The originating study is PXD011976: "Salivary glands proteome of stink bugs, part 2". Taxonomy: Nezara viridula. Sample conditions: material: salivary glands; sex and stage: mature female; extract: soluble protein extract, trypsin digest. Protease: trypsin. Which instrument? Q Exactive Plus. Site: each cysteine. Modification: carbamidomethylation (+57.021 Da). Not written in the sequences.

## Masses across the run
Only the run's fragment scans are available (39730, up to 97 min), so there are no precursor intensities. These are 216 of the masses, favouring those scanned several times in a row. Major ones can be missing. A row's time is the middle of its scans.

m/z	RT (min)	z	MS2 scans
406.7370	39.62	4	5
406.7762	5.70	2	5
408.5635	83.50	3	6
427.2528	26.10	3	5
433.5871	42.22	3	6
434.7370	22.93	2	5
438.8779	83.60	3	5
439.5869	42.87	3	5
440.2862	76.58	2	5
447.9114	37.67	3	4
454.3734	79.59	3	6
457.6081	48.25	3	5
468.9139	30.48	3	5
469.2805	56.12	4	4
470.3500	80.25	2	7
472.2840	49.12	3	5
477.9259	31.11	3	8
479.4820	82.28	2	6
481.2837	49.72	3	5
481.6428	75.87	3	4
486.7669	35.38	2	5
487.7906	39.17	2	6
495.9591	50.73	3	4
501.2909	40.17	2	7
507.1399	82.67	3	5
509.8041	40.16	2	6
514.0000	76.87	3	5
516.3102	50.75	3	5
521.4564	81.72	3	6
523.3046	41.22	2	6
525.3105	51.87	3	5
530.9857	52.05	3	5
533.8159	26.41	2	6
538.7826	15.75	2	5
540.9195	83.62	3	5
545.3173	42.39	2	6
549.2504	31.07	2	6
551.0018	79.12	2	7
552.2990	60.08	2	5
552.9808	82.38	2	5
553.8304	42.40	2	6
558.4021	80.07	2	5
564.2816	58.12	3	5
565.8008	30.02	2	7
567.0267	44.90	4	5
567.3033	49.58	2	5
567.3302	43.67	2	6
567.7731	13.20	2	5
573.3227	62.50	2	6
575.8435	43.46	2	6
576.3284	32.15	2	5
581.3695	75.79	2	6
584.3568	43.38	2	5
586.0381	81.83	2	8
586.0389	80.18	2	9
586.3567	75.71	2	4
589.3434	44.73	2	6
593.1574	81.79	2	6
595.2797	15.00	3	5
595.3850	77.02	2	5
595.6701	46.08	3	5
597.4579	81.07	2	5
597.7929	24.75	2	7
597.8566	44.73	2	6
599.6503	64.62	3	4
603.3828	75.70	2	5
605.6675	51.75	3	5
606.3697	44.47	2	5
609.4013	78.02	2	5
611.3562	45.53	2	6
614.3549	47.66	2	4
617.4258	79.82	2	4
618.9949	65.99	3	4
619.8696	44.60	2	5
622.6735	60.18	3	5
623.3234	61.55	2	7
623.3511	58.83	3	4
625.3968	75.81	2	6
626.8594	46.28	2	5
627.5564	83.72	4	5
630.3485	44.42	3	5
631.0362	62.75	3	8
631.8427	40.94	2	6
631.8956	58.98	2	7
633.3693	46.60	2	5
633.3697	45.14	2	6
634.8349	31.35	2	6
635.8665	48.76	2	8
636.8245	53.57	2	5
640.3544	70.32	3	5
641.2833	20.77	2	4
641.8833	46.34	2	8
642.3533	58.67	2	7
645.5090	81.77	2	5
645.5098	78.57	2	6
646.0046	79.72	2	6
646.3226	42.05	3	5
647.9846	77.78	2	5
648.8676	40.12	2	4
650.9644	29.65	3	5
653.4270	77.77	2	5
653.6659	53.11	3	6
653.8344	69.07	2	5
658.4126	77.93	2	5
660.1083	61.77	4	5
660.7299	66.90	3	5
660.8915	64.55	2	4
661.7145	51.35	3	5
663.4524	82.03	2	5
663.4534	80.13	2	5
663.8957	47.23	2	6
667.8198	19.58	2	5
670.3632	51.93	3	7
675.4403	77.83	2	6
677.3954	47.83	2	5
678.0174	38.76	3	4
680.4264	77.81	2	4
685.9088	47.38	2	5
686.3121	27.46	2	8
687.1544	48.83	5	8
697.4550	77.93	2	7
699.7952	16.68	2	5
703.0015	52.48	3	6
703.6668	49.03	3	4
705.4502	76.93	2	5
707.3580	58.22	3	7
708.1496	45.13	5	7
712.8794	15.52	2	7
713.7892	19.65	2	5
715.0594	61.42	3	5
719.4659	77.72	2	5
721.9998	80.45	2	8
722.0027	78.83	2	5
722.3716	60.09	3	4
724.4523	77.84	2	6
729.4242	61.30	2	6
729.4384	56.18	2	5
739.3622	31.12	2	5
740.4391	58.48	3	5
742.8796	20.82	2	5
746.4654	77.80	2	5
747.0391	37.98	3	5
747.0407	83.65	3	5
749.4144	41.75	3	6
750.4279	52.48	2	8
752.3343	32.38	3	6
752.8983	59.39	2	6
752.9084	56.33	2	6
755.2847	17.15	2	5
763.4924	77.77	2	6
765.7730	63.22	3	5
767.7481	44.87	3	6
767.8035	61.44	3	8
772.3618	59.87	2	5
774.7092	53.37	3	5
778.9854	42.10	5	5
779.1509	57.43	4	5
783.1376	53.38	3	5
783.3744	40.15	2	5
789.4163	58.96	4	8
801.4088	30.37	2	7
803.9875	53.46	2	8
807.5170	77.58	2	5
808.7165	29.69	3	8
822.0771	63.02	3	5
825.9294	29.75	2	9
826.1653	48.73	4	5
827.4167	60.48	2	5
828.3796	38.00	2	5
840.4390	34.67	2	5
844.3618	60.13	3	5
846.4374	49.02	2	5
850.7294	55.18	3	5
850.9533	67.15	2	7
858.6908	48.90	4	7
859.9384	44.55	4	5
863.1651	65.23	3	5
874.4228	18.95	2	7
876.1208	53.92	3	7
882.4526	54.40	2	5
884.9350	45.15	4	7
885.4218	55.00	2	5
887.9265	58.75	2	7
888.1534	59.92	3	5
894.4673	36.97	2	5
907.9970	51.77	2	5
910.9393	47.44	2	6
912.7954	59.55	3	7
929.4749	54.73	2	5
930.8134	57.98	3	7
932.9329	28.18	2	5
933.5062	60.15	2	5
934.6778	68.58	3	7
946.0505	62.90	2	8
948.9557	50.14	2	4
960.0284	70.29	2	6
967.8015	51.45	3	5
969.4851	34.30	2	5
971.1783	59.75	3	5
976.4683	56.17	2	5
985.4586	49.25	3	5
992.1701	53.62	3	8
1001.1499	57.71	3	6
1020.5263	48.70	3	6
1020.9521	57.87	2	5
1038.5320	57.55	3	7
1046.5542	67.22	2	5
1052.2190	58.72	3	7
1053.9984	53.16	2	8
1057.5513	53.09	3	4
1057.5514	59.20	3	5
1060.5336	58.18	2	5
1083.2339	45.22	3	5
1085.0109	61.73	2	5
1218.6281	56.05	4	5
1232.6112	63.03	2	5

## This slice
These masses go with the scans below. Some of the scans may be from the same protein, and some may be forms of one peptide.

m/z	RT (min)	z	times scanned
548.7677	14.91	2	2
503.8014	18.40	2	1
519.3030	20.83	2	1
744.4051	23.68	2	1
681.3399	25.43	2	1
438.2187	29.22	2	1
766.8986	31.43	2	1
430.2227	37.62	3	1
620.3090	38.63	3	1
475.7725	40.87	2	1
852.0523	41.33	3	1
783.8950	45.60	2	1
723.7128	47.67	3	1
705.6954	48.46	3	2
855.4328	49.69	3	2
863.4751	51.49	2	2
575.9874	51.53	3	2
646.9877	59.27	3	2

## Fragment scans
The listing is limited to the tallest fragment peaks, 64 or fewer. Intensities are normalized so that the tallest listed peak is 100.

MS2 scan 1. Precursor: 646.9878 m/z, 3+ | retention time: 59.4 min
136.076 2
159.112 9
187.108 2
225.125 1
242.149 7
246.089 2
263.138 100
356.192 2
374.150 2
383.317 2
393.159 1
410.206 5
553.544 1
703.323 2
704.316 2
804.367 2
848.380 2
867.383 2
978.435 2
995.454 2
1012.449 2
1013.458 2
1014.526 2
Matched peaks: [(703.323, "y13 2+"), (263.138, "b2"), (136.076, "immonium Y")]
Best match: YVLSAAHCSNPPELGPAR
Posterior probability: 0.30
Source protein: Uncharacterized protein (NEZAVI_LOCUS13960, A0A9P0MST9), if the peptide is right

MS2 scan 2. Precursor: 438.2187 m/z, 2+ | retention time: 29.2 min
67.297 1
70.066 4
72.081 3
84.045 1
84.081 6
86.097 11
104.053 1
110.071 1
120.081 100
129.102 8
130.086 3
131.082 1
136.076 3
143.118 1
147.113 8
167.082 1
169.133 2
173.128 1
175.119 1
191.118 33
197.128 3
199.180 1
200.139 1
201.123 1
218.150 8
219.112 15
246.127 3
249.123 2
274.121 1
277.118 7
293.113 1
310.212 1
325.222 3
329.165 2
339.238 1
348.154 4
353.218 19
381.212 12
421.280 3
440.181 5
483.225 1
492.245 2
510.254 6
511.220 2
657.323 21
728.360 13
Matched peaks: [(147.113, "y1"), (218.150, "y2"), (381.212, "y3"), (510.254, "y4"), (657.323, "y5"), (329.165, "y5 2+"), (728.360, "y6"), (219.112, "b2"), (129.102, "y1-H2O"), (130.086, "y1-NH3"), (200.139, "y2-H2O"), (201.123, "y2-NH3"), (492.245, "y4-H2O"), (191.118, "a2"), (249.123, "FE-CO internal"), (277.118, "FE internal"), (293.113, "EY internal"), (348.154, "AFE internal"), (440.181, "FEY internal"), (511.220, "AFEY internal"), (84.045, "immonium E-H2O"), (84.081, "immonium K-NH3"), (120.081, "immonium F"), (136.076, "immonium Y")]
Best match: FAFEYAK
Posterior probability: 0.99
Source protein: Isopropylmalate dehydrogenase-like domain-containing protein (NEZAVI_LOCUS4030, A0A9P0H3V6)

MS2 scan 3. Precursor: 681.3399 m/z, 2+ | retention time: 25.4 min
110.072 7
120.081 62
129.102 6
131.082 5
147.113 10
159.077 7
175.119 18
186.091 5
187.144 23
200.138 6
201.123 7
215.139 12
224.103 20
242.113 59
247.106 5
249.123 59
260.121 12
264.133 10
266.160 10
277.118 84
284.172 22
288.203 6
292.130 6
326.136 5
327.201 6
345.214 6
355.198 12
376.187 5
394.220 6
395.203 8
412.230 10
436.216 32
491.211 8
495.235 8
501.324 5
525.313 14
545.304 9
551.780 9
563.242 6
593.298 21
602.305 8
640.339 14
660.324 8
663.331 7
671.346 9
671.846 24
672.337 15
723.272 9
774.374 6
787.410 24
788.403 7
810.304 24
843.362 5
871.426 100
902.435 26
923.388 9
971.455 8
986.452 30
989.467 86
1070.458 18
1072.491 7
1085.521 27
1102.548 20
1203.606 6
Matched peaks: [(147.113, "y1"), (284.172, "y2"), (412.230, "y3"), (525.313, "y4"), (640.339, "y5"), (787.410, "y6"), (902.435, "y7"), (989.467, "y8"), (495.235, "y8 2+"), (1102.548, "y9"), (551.780, "y9 2+"), (1203.606, "y10"), (602.305, "y10 2+"), (159.077, "b2"), (260.121, "b3"), (129.102, "y1-H2O"), (266.160, "y2-H2O"), (394.220, "y3-H2O"), (395.203, "y3-NH3"), (971.455, "y8-H2O"), (1085.521, "y9-NH3"), (593.298, "y10-H2O 2+"), (242.113, "b3-H2O"), (355.198, "b4-H2O"), (131.082, "a2"), (672.337, "prec-H2O 2+"), (187.144, "TL-CO internal"), (201.123, "LS internal"), (215.139, "TL internal"), (376.187, "FDI internal"), (491.211, "DFDI internal"), (110.072, "immonium H"), (120.081, "immonium F")]
Best match: ASTLSDFDIQHK
Posterior probability: 0.99
Source protein: Isopropylmalate dehydrogenase-like domain-containing protein (NEZAVI_LOCUS4030, A0A9P0H3V6)

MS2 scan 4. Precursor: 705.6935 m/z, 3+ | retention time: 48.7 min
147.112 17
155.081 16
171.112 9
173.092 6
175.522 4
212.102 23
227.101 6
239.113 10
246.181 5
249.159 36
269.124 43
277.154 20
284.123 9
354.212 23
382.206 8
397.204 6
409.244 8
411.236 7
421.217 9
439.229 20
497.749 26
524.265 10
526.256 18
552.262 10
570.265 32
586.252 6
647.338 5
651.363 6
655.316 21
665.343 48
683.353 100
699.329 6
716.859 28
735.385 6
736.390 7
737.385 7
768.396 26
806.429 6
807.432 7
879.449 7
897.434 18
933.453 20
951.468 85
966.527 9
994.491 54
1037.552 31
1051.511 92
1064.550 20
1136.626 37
Matched peaks: [(147.112, "y1"), (246.181, "y2"), (409.244, "y3"), (524.265, "y4"), (655.316, "y5"), (768.396, "y6"), (897.434, "y7"), (994.491, "y8"), (497.749, "y8 2+"), (1051.511, "y9"), (526.256, "y9 2+"), (716.859, "y14 2+"), (239.113, "b2"), (439.229, "b4"), (570.265, "b5"), (683.353, "b6"), (951.468, "b10"), (1064.550, "b11"), (421.217, "b4-H2O"), (552.262, "b5-H2O"), (665.343, "b6-H2O"), (933.453, "b10-H2O"), (411.236, "a4"), (155.081, "PG internal"), (171.112, "GI internal"), (212.102, "PGG internal"), (227.101, "PE internal"), (269.124, "PGGG internal"), (284.123, "GPE internal"), (382.206, "PGGGI internal"), (397.204, "IGPE internal"), (586.252, "PELMD internal")]
Best match: HTVTMLPGGGIGPELMDYVK
Posterior probability: 0.99
Source protein: Isopropylmalate dehydrogenase-like domain-containing protein (NEZAVI_LOCUS4030, A0A9P0H3V6)

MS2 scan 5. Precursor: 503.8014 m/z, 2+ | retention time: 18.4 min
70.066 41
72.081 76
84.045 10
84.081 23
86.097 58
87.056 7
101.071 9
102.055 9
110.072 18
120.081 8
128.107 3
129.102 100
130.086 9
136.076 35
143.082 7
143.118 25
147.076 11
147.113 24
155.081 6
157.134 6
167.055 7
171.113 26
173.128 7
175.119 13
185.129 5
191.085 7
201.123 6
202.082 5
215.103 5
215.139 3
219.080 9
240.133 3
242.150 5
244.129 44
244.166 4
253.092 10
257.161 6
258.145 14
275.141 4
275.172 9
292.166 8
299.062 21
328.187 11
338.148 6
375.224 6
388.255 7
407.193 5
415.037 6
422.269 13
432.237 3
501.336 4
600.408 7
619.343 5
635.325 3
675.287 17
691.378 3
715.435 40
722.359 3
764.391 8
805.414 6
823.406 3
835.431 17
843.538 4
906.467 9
Matched peaks: [(147.113, "y1"), (275.172, "y2"), (388.255, "y3"), (501.336, "y4"), (600.408, "y5"), (715.435, "y6"), (843.538, "y7"), (422.269, "y7 2+"), (292.166, "b2"), (407.193, "b3"), (619.343, "b5"), (129.102, "y1-H2O"), (130.086, "y1-NH3"), (257.161, "y2-H2O"), (258.145, "y2-NH3"), (275.141, "b2-NH3"), (328.187, "DVL internal"), (72.081, "immonium V"), (84.045, "immonium Q-NH3"), (84.081, "immonium K-NH3"), (86.097, "immonium L/I"), (101.071, "immonium Q"), (136.076, "immonium Y")]
Best match: YKDVLIQK
Posterior probability: 0.99
Source protein: GST N-terminal domain-containing protein (NEZAVI_LOCUS8338, A0A9P0HAN4)
Apparently also in the isolation window: VAANQFVEK, 2+, precursor 503.27. Ions: b2 171.113, b3 242.150, y3 375.224, y6 764.391, y7 835.431, y8 906.467

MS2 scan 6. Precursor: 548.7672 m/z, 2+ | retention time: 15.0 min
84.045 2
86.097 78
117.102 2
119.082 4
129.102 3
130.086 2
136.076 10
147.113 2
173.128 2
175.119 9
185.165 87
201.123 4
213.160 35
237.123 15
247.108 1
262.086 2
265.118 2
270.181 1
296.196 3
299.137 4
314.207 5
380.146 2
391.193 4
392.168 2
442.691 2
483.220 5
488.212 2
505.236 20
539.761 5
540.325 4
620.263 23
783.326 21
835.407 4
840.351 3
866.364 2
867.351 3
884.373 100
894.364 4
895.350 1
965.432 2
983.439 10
Matched peaks: [(175.119, "y1"), (391.193, "y3"), (505.236, "y4"), (620.263, "y5"), (783.326, "y6"), (392.168, "y6 2+"), (884.373, "y7"), (442.691, "y7 2+"), (983.439, "y8"), (213.160, "b2"), (314.207, "b3"), (488.212, "y4-NH3"), (866.364, "y7-H2O"), (867.351, "y7-NH3"), (965.432, "y8-H2O"), (483.220, "y8-H2O 2+"), (296.196, "b3-H2O"), (185.165, "a2"), (539.761, "prec-H2O 2+"), (173.128, "VT-CO internal"), (201.123, "VT internal"), (237.123, "TY-CO internal"), (247.108, "TY-H2O internal"), (265.118, "TY internal"), (380.146, "TYD internal"), (84.045, "immonium E-H2O"), (86.097, "immonium L/I"), (136.076, "immonium Y")]
Best match: IVTYDNSER
Posterior probability: 0.99
Source protein: Isopropylmalate dehydrogenase-like domain-containing protein (NEZAVI_LOCUS4030, A0A9P0H3V6)

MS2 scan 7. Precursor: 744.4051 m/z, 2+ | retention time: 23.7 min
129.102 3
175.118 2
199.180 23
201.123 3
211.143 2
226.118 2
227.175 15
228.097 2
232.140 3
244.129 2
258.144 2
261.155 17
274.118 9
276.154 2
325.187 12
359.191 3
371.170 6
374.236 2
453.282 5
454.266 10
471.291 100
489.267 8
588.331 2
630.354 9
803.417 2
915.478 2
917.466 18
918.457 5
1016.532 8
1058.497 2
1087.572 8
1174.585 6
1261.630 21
Matched peaks: [(276.154, "y2"), (489.267, "y4"), (588.331, "y5"), (803.417, "y7"), (917.466, "y8"), (1016.532, "y9"), (1087.572, "y10"), (1261.630, "y12"), (227.175, "b2"), (129.102, "y1-H2O"), (258.144, "y2-H2O"), (454.266, "b5-H2O"), (199.180, "a2"), (359.191, "LSSA internal")]
Best match: ILSSAVNNTVNVEK
Posterior probability: 0.99
Source protein: Isopropylmalate dehydrogenase-like domain-containing protein (NEZAVI_LOCUS4030, A0A9P0H3V6)

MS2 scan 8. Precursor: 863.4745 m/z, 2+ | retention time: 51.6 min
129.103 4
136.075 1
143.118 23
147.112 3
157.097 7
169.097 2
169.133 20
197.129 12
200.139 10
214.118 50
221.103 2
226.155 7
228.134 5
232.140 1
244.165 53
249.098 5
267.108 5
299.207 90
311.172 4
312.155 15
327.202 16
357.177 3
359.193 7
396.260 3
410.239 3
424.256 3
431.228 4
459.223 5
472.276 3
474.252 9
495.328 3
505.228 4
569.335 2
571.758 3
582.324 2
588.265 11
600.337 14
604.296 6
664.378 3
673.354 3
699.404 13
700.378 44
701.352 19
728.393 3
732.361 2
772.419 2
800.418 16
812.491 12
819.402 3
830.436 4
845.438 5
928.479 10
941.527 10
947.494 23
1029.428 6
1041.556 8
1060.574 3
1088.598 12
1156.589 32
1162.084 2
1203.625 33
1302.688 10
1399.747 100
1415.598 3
Matched peaks: [(147.112, "y1"), (244.165, "y2"), (359.193, "y3"), (472.276, "y4"), (600.337, "y5"), (699.404, "y6"), (812.491, "y7"), (941.527, "y8"), (1088.598, "y9"), (1203.625, "y10"), (1302.688, "y11"), (1399.747, "y12"), (700.378, "y12 2+"), (157.097, "b2"), (214.118, "b3"), (327.202, "b4"), (424.256, "b5"), (226.155, "y2-H2O"), (582.324, "y5-H2O"), (129.103, "a2"), (299.207, "a4"), (396.260, "a5"), (169.133, "PV-CO internal"), (197.129, "PV internal"), (200.139, "VQ-CO internal"), (228.134, "VQ internal"), (312.155, "PVD internal"), (357.177, "QID internal"), (459.223, "PVDF internal"), (505.228, "DFEL internal"), (588.265, "PVDFE internal"), (701.352, "PVDFEL internal")]
Best match: VGGIPVDFELVQIDPK
Posterior probability: 0.99
Source protein: Isopropylmalate dehydrogenase-like domain-containing protein (NEZAVI_LOCUS4030, A0A9P0H3V6)

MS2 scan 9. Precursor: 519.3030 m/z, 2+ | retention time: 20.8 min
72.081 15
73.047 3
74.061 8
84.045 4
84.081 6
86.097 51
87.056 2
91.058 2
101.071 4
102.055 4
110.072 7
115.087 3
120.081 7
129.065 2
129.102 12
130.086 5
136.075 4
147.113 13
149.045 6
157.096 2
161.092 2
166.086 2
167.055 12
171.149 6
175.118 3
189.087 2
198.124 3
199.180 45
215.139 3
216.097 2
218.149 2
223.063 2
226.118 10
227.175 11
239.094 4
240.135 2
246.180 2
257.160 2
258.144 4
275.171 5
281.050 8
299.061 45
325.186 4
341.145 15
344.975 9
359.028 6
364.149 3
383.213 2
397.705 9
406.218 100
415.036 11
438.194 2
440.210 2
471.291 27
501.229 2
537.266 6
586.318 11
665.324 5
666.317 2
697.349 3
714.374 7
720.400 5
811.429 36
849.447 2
Matched peaks: [(147.113, "y1"), (275.171, "y2"), (471.291, "y4"), (586.318, "y5"), (714.374, "y6"), (811.429, "y7"), (406.218, "y7 2+"), (227.175, "b2"), (129.102, "y1-H2O"), (130.086, "y1-NH3"), (257.160, "y2-H2O"), (258.144, "y2-NH3"), (697.349, "y6-NH3"), (397.705, "y7-NH3 2+"), (199.180, "a2"), (198.124, "PQ-CO internal"), (226.118, "PQ internal"), (325.186, "PVQ internal"), (341.145, "PQD internal"), (440.210, "QDPV internal"), (537.266, "PQDPV internal"), (665.324, "PQDPVQ internal"), (72.081, "immonium V"), (84.045, "immonium Q-NH3"), (84.081, "immonium K-NH3"), (86.097, "immonium L/I"), (101.071, "immonium Q")]
Best match: LIPQDPVQK
Posterior probability: 0.99
Source protein: GST N-terminal domain-containing protein (NEZAVI_LOCUS8338, A0A9P0HAN4)

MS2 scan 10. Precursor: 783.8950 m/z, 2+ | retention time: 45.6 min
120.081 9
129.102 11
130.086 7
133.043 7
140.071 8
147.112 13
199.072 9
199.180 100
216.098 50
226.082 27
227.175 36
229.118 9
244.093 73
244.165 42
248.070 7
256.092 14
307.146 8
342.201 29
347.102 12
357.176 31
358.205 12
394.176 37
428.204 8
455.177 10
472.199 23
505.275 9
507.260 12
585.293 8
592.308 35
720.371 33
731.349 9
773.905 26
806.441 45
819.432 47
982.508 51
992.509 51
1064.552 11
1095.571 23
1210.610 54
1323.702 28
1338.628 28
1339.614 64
Matched peaks: [(147.112, "y1"), (307.146, "y2"), (394.176, "y3"), (507.260, "y4"), (720.371, "y6"), (819.432, "y7"), (982.508, "y8"), (1095.571, "y9"), (1210.610, "y10"), (1323.702, "y11"), (244.093, "b2"), (357.176, "b3"), (472.199, "b4"), (585.293, "b5"), (129.102, "y1-H2O"), (130.086, "y1-NH3"), (226.082, "b2-H2O"), (455.177, "b4-NH3"), (216.098, "a2"), (229.118, "LD internal"), (248.070, "SC internal"), (342.201, "LDL internal"), (133.043, "immonium C(cam)")]
Best match: NELDLYVNVLSCK
Posterior probability: 0.99
Source protein: Isopropylmalate dehydrogenase-like domain-containing protein (NEZAVI_LOCUS4030, A0A9P0H3V6)

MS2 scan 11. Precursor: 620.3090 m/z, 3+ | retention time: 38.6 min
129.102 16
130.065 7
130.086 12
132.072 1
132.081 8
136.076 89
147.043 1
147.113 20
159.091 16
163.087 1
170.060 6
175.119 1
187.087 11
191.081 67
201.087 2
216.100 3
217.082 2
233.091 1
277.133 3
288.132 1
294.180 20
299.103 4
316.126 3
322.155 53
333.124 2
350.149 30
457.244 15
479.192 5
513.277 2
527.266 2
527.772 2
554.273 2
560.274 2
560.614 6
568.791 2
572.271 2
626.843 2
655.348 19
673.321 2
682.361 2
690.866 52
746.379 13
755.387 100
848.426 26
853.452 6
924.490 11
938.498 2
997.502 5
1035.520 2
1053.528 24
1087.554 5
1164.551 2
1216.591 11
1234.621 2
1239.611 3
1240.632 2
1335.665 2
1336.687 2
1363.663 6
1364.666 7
Matched peaks: [(147.113, "y1"), (294.180, "y2"), (457.244, "y3"), (572.271, "y4"), (673.321, "y5"), (997.502, "y8"), (626.843, "y10 2+"), (655.348, "y11 2+"), (690.866, "y12 2+"), (755.387, "y13 2+"), (848.426, "y14 2+"), (350.149, "b2"), (479.192, "b3"), (129.102, "y1-H2O"), (130.086, "y1-NH3"), (568.791, "y9-NH3 2+"), (746.379, "y13-H2O 2+"), (322.155, "a2"), (201.087, "EA internal"), (217.082, "TD internal"), (288.132, "WE-CO internal"), (316.126, "WE internal"), (136.076, "immonium Y"), (159.091, "immonium W")]
Best match: YWEAGVRPQVTDYFK
Posterior probability: 0.99
Source protein: GST N-terminal domain-containing protein (NEZAVI_LOCUS8338, A0A9P0HAN4)

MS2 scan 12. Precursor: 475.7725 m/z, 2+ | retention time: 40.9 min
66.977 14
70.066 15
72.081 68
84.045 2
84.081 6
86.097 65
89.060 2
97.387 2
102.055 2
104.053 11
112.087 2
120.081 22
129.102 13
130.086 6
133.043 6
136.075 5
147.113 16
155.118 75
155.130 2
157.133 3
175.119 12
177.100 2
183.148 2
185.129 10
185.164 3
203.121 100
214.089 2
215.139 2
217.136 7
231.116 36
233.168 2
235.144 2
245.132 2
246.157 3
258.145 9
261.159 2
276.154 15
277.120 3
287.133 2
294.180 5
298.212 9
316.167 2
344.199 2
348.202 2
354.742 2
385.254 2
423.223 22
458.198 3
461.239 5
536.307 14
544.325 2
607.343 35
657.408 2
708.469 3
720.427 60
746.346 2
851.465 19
Matched peaks: [(147.113, "y1"), (276.154, "y2"), (423.223, "y3"), (536.307, "y4"), (607.343, "y5"), (720.427, "y6"), (851.465, "y7"), (231.116, "b2"), (344.199, "b3"), (129.102, "y1-H2O"), (130.086, "y1-NH3"), (258.145, "y2-H2O"), (203.121, "a2"), (157.133, "IA-CO internal"), (185.129, "IA internal"), (217.136, "MI-CO internal"), (245.132, "MI internal"), (261.159, "LF internal"), (277.120, "FE internal"), (298.212, "IAL internal"), (316.167, "MIA internal"), (461.239, "ALFE internal"), (72.081, "immonium V"), (84.045, "immonium E-H2O"), (84.081, "immonium K-NH3"), (86.097, "immonium L/I"), (102.055, "immonium E"), (104.053, "immonium M"), (120.081, "immonium F")]
Best match: VMIALFEK
Posterior probability: 0.99
Source protein: GST N-terminal domain-containing protein (NEZAVI_LOCUS8338, A0A9P0HAN4)

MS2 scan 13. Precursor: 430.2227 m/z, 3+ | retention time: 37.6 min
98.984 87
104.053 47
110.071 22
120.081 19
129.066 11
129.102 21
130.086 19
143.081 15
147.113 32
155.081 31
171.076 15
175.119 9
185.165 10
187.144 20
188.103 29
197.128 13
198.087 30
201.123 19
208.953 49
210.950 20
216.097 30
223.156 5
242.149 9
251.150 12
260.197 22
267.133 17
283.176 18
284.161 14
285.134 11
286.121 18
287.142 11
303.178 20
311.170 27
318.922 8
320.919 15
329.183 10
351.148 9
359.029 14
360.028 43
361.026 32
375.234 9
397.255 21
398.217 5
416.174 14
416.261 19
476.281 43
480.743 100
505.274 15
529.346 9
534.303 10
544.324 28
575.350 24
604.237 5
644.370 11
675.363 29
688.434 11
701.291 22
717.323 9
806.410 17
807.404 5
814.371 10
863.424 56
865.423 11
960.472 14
Matched peaks: [(147.113, "y1"), (260.197, "y2"), (397.255, "y3"), (544.324, "y4"), (675.363, "y5"), (806.410, "y6"), (863.424, "y7"), (960.472, "y8"), (480.743, "y8 2+"), (216.097, "b2"), (329.183, "b3"), (129.102, "y1-H2O"), (130.086, "y1-NH3"), (198.087, "b2-H2O"), (311.170, "b3-H2O"), (188.103, "a2"), (155.081, "PG internal"), (223.156, "HI-CO internal"), (251.150, "HI internal"), (285.134, "FH internal"), (286.121, "PGM internal"), (398.217, "FHI internal"), (416.174, "MFH internal"), (701.291, "PGMMFH internal"), (104.053, "immonium M"), (110.071, "immonium H"), (120.081, "immonium F")]
Best match: NTIPGMMFHIK
Posterior probability: 0.99
Source protein: GST N-terminal domain-containing protein (NEZAVI_LOCUS8338, A0A9P0HAN4)

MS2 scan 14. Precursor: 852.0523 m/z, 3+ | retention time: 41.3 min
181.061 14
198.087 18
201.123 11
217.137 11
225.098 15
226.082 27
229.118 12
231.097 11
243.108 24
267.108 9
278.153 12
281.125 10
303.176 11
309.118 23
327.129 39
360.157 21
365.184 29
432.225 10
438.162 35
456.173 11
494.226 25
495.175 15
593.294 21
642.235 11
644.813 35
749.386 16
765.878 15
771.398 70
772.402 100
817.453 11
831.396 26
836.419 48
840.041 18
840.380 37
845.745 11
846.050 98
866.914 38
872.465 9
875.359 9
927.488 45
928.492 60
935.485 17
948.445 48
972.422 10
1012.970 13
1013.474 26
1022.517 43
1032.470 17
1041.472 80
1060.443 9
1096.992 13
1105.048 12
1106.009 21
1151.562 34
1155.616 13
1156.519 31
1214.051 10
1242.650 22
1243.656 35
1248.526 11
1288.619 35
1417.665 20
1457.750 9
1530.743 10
Matched peaks: [(278.153, "y2"), (365.184, "y3"), (494.226, "y4"), (593.294, "y5"), (749.386, "y7"), (836.419, "y8"), (935.485, "y9"), (1022.517, "y10"), (1151.562, "y11"), (1288.619, "y12"), (644.813, "y12 2+"), (1417.665, "y13"), (1530.743, "y14"), (765.878, "y14 2+"), (831.396, "y15 2+"), (866.914, "y16 2+"), (948.445, "y17 2+"), (1012.970, "y18 2+"), (1041.472, "y19 2+"), (1156.519, "y21 2+"), (243.108, "b2"), (1032.470, "y19-H2O 2+"), (1096.992, "y20-H2O 2+"), (225.098, "b2-H2O"), (226.082, "b2-NH3"), (327.129, "b3-NH3"), (456.173, "b4-NH3"), (642.235, "b6-NH3"), (875.359, "b8-H2O"), (1248.526, "b11-H2O"), (972.422, "b18-H2O 2+"), (846.050, "prec-H2O 3+"), (201.123, "VE-CO internal"), (229.118, "VE internal"), (231.097, "TE internal"), (267.108, "EH internal"), (1013.474, "y18 2+ iso1")]
Best match: QNTEGEYAMLEHESVSGVVESMK
Posterior probability: 0.99
Source protein: Isopropylmalate dehydrogenase-like domain-containing protein (NEZAVI_LOCUS4030, A0A9P0H3V6)

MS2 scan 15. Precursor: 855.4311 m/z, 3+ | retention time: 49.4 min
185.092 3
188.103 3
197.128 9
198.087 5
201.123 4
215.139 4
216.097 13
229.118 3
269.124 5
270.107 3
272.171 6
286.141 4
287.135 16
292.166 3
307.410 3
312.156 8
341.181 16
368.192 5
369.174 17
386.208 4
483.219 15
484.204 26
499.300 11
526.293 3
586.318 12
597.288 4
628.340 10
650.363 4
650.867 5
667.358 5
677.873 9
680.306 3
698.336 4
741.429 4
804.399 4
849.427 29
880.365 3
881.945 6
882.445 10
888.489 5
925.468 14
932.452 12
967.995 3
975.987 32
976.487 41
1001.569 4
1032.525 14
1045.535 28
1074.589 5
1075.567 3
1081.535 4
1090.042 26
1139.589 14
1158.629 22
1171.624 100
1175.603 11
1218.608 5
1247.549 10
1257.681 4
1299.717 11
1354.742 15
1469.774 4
Matched peaks: [(272.171, "y2"), (499.300, "y4"), (628.340, "y5"), (741.429, "y6"), (888.489, "y7"), (1074.589, "y8"), (1171.624, "y9"), (586.318, "y9 2+"), (1299.717, "y10"), (650.363, "y10 2+"), (881.945, "y14 2+"), (925.468, "y15 2+"), (975.987, "y16 2+"), (1032.525, "y17 2+"), (1139.589, "y19 2+"), (1218.608, "y21 2+"), (216.097, "b2"), (287.135, "b3"), (386.208, "b4"), (1090.042, "b19 2+"), (198.087, "b2-H2O"), (269.124, "b3-H2O"), (270.107, "b3-NH3"), (368.192, "b4-H2O"), (369.174, "b4-NH3"), (483.219, "b5-H2O"), (484.204, "b5-NH3"), (597.288, "b6-NH3"), (698.336, "b7-NH3"), (1247.549, "b12-H2O"), (1081.535, "b19-NH3 2+"), (188.103, "a2"), (849.427, "prec-H2O 3+"), (197.128, "IT-H2O internal"), (201.123, "DI-CO internal"), (215.139, "IT internal"), (229.118, "DI internal"), (286.141, "AVD internal"), (292.166, "YK internal"), (650.867, "y10 2+ iso1"), (882.445, "y14 2+ iso1"), (976.487, "y16 2+ iso1")]
Best match: QSAVDITSGENYKPWFLEINPR
Posterior probability: 0.99
Source protein: GST N-terminal domain-containing protein (NEZAVI_LOCUS8338, A0A9P0HAN4)

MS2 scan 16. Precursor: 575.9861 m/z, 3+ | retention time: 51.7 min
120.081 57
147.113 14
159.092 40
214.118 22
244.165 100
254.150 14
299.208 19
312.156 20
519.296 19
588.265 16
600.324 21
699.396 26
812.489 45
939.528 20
Same neutral mass as scan 8, at another charge and at about the same time. The peaks in common include scan 8's b3, y1, y2, y5, y6 and y7.
Matched peaks: [(147.113, "y1"), (244.165, "y2"), (600.324, "y5"), (699.396, "y6"), (812.489, "y7"), (214.118, "b3"), (312.156, "PVD internal"), (588.265, "PVDFE internal"), (120.081, "immonium F")]
Best match: VGGIPVDFELVQIDPK
Posterior probability: 0.90
Source protein: Isopropylmalate dehydrogenase-like domain-containing protein (NEZAVI_LOCUS4030, A0A9P0H3V6)

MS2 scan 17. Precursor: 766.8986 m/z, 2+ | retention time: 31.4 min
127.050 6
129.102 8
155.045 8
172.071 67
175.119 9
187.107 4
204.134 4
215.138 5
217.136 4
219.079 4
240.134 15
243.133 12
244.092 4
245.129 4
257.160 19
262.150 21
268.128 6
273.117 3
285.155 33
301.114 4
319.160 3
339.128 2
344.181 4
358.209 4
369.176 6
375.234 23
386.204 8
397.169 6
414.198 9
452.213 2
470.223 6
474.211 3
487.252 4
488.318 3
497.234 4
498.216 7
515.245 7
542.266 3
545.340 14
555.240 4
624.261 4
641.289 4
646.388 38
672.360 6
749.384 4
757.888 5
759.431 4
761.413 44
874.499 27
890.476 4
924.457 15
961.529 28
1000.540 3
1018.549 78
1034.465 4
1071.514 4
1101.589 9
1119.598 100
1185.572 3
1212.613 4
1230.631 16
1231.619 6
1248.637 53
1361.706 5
Matched peaks: [(175.119, "y1"), (262.150, "y2"), (375.234, "y3"), (488.318, "y4"), (545.340, "y5"), (646.388, "y6"), (761.413, "y7"), (874.499, "y8"), (961.529, "y9"), (1018.549, "y10"), (1119.598, "y11"), (1248.637, "y12"), (172.071, "b2"), (285.155, "b3"), (414.198, "b4"), (515.245, "b5"), (358.209, "y3-NH3"), (1000.540, "y10-H2O"), (1101.589, "y11-H2O"), (1230.631, "y12-H2O"), (1231.619, "y12-NH3"), (672.360, "y13-H2O 2+"), (155.045, "b2-NH3"), (268.128, "b3-NH3"), (397.169, "b4-NH3"), (497.234, "b5-H2O"), (498.216, "b5-NH3"), (555.240, "b6-NH3"), (641.289, "b7-H2O"), (257.160, "a3"), (386.204, "a4"), (487.252, "a5"), (757.888, "prec-H2O 2+"), (215.138, "IE-CO internal"), (243.133, "IE internal"), (344.181, "IET internal")]
Best match: GNIETGSLDTGIISR
Posterior probability: 0.99
Source protein: Isopropylmalate dehydrogenase-like domain-containing protein (NEZAVI_LOCUS4030, A0A9P0H3V6)

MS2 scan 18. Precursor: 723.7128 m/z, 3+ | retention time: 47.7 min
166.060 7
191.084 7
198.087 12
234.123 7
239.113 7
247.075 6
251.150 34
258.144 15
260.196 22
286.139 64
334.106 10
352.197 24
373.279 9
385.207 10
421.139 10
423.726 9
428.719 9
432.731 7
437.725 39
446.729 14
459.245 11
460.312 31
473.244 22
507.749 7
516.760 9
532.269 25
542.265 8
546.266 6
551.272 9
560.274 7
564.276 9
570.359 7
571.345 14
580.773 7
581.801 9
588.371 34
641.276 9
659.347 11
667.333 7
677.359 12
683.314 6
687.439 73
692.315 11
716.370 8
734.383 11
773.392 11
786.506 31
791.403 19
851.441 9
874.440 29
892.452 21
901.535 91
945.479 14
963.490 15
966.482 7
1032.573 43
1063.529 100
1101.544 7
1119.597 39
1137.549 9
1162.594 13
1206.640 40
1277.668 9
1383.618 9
Matched peaks: [(260.196, "y2"), (373.279, "y3"), (460.312, "y4"), (588.371, "y5"), (687.439, "y6"), (786.506, "y7"), (901.535, "y8"), (1032.573, "y9"), (1119.597, "y10"), (1206.640, "y11"), (1277.668, "y12"), (251.150, "b2"), (352.197, "b3"), (564.276, "b5"), (677.359, "b6"), (734.383, "b7"), (791.403, "b8"), (892.452, "b9"), (446.729, "b9 2+"), (963.490, "b10"), (1137.549, "b12"), (1383.618, "b14"), (692.315, "b14 2+"), (570.359, "y5-H2O"), (571.345, "y5-NH3"), (546.266, "b5-H2O"), (659.347, "b6-H2O"), (716.370, "b7-H2O"), (773.392, "b8-H2O"), (874.440, "b9-H2O"), (437.725, "b9-H2O 2+"), (945.479, "b10-H2O"), (473.244, "b10-H2O 2+"), (516.760, "b11-H2O 2+"), (560.274, "b12-H2O 2+"), (683.314, "b14-H2O 2+"), (239.113, "HT internal"), (247.075, "MD internal"), (286.139, "DLG internal"), (334.106, "SMD internal"), (421.139, "SSMD internal")]
Best match: IHTPDLGGTASSMDVVQSILK
Posterior probability: 0.99
Source protein: Isopropylmalate dehydrogenase-like domain-containing protein (NEZAVI_LOCUS4030, A0A9P0H3V6)

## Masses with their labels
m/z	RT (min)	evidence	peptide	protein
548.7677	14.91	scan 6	IVTYDNSER	Isopropylmalate dehydrogenase-like domain-containing protein (A0A9P0H3V6)
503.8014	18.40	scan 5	YKDVLIQK	GST N-terminal domain-containing protein (A0A9P0HAN4)
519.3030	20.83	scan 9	LIPQDPVQK	GST N-terminal domain-containing protein (A0A9P0HAN4)
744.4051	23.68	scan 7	ILSSAVNNTVNVEK	Isopropylmalate dehydrogenase-like domain-containing protein (A0A9P0H3V6)
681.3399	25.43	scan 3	ASTLSDFDIQHK	Isopropylmalate dehydrogenase-like domain-containing protein (A0A9P0H3V6)
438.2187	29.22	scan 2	FAFEYAK	Isopropylmalate dehydrogenase-like domain-containing protein (A0A9P0H3V6)
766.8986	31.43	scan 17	GNIETGSLDTGIISR	Isopropylmalate dehydrogenase-like domain-containing protein (A0A9P0H3V6)
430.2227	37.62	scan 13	NTIPGMMFHIK	GST N-terminal domain-containing protein (A0A9P0HAN4)
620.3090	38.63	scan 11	YWEAGVRPQVTDYFK	GST N-terminal domain-containing protein (A0A9P0HAN4)
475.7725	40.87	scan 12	VMIALFEK	GST N-terminal domain-containing protein (A0A9P0HAN4)
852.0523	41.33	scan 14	QNTEGEYAMLEHESVSGVVESMK	Isopropylmalate dehydrogenase-like domain-containing protein (A0A9P0H3V6)
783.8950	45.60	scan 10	NELDLYVNVLSCK	Isopropylmalate dehydrogenase-like domain-containing protein (A0A9P0H3V6)
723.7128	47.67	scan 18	IHTPDLGGTASSMDVVQSILK	Isopropylmalate dehydrogenase-like domain-containing protein (A0A9P0H3V6)
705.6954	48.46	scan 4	HTVTMLPGGGIGPELMDYVK	Isopropylmalate dehydrogenase-like domain-containing protein (A0A9P0H3V6)
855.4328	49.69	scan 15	QSAVDITSGENYKPWFLEINPR	GST N-terminal domain-containing protein (A0A9P0HAN4)
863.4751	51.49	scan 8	VGGIPVDFELVQIDPK	Isopropylmalate dehydrogenase-like domain-containing protein (A0A9P0H3V6)
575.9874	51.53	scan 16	VGGIPVDFELVQIDPK	Isopropylmalate dehydrogenase-like domain-containing protein (A0A9P0H3V6)
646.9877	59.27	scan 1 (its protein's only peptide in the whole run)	YVLSAAHCSNPPELGPAR (only a guess)	Uncharacterized protein (A0A9P0MST9), if the peptide is right (rests on one peptide)

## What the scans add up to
- Scans 2, 3, 4, 6, 7, 8, 10, 14, 16, 17 and 18: 10 peptides of Isopropylmalate dehydrogenase-like domain-containing protein (NEZAVI_LOCUS4030, A0A9P0H3V6). These scans cover residues 28-39, 58-77, 82-97, 120-134, 140-152, 171-202, 206-212 and 350-384 of its 395 residues.
- Scans 5, 9, 11, 12, 13 and 15: 6 peptides of GST N-terminal domain-containing protein (NEZAVI_LOCUS8338, A0A9P0HAN4). These scans cover residues 45-52, 58-79, 114-122, 187-194, 267-281 and 291-301 of its 335 residues.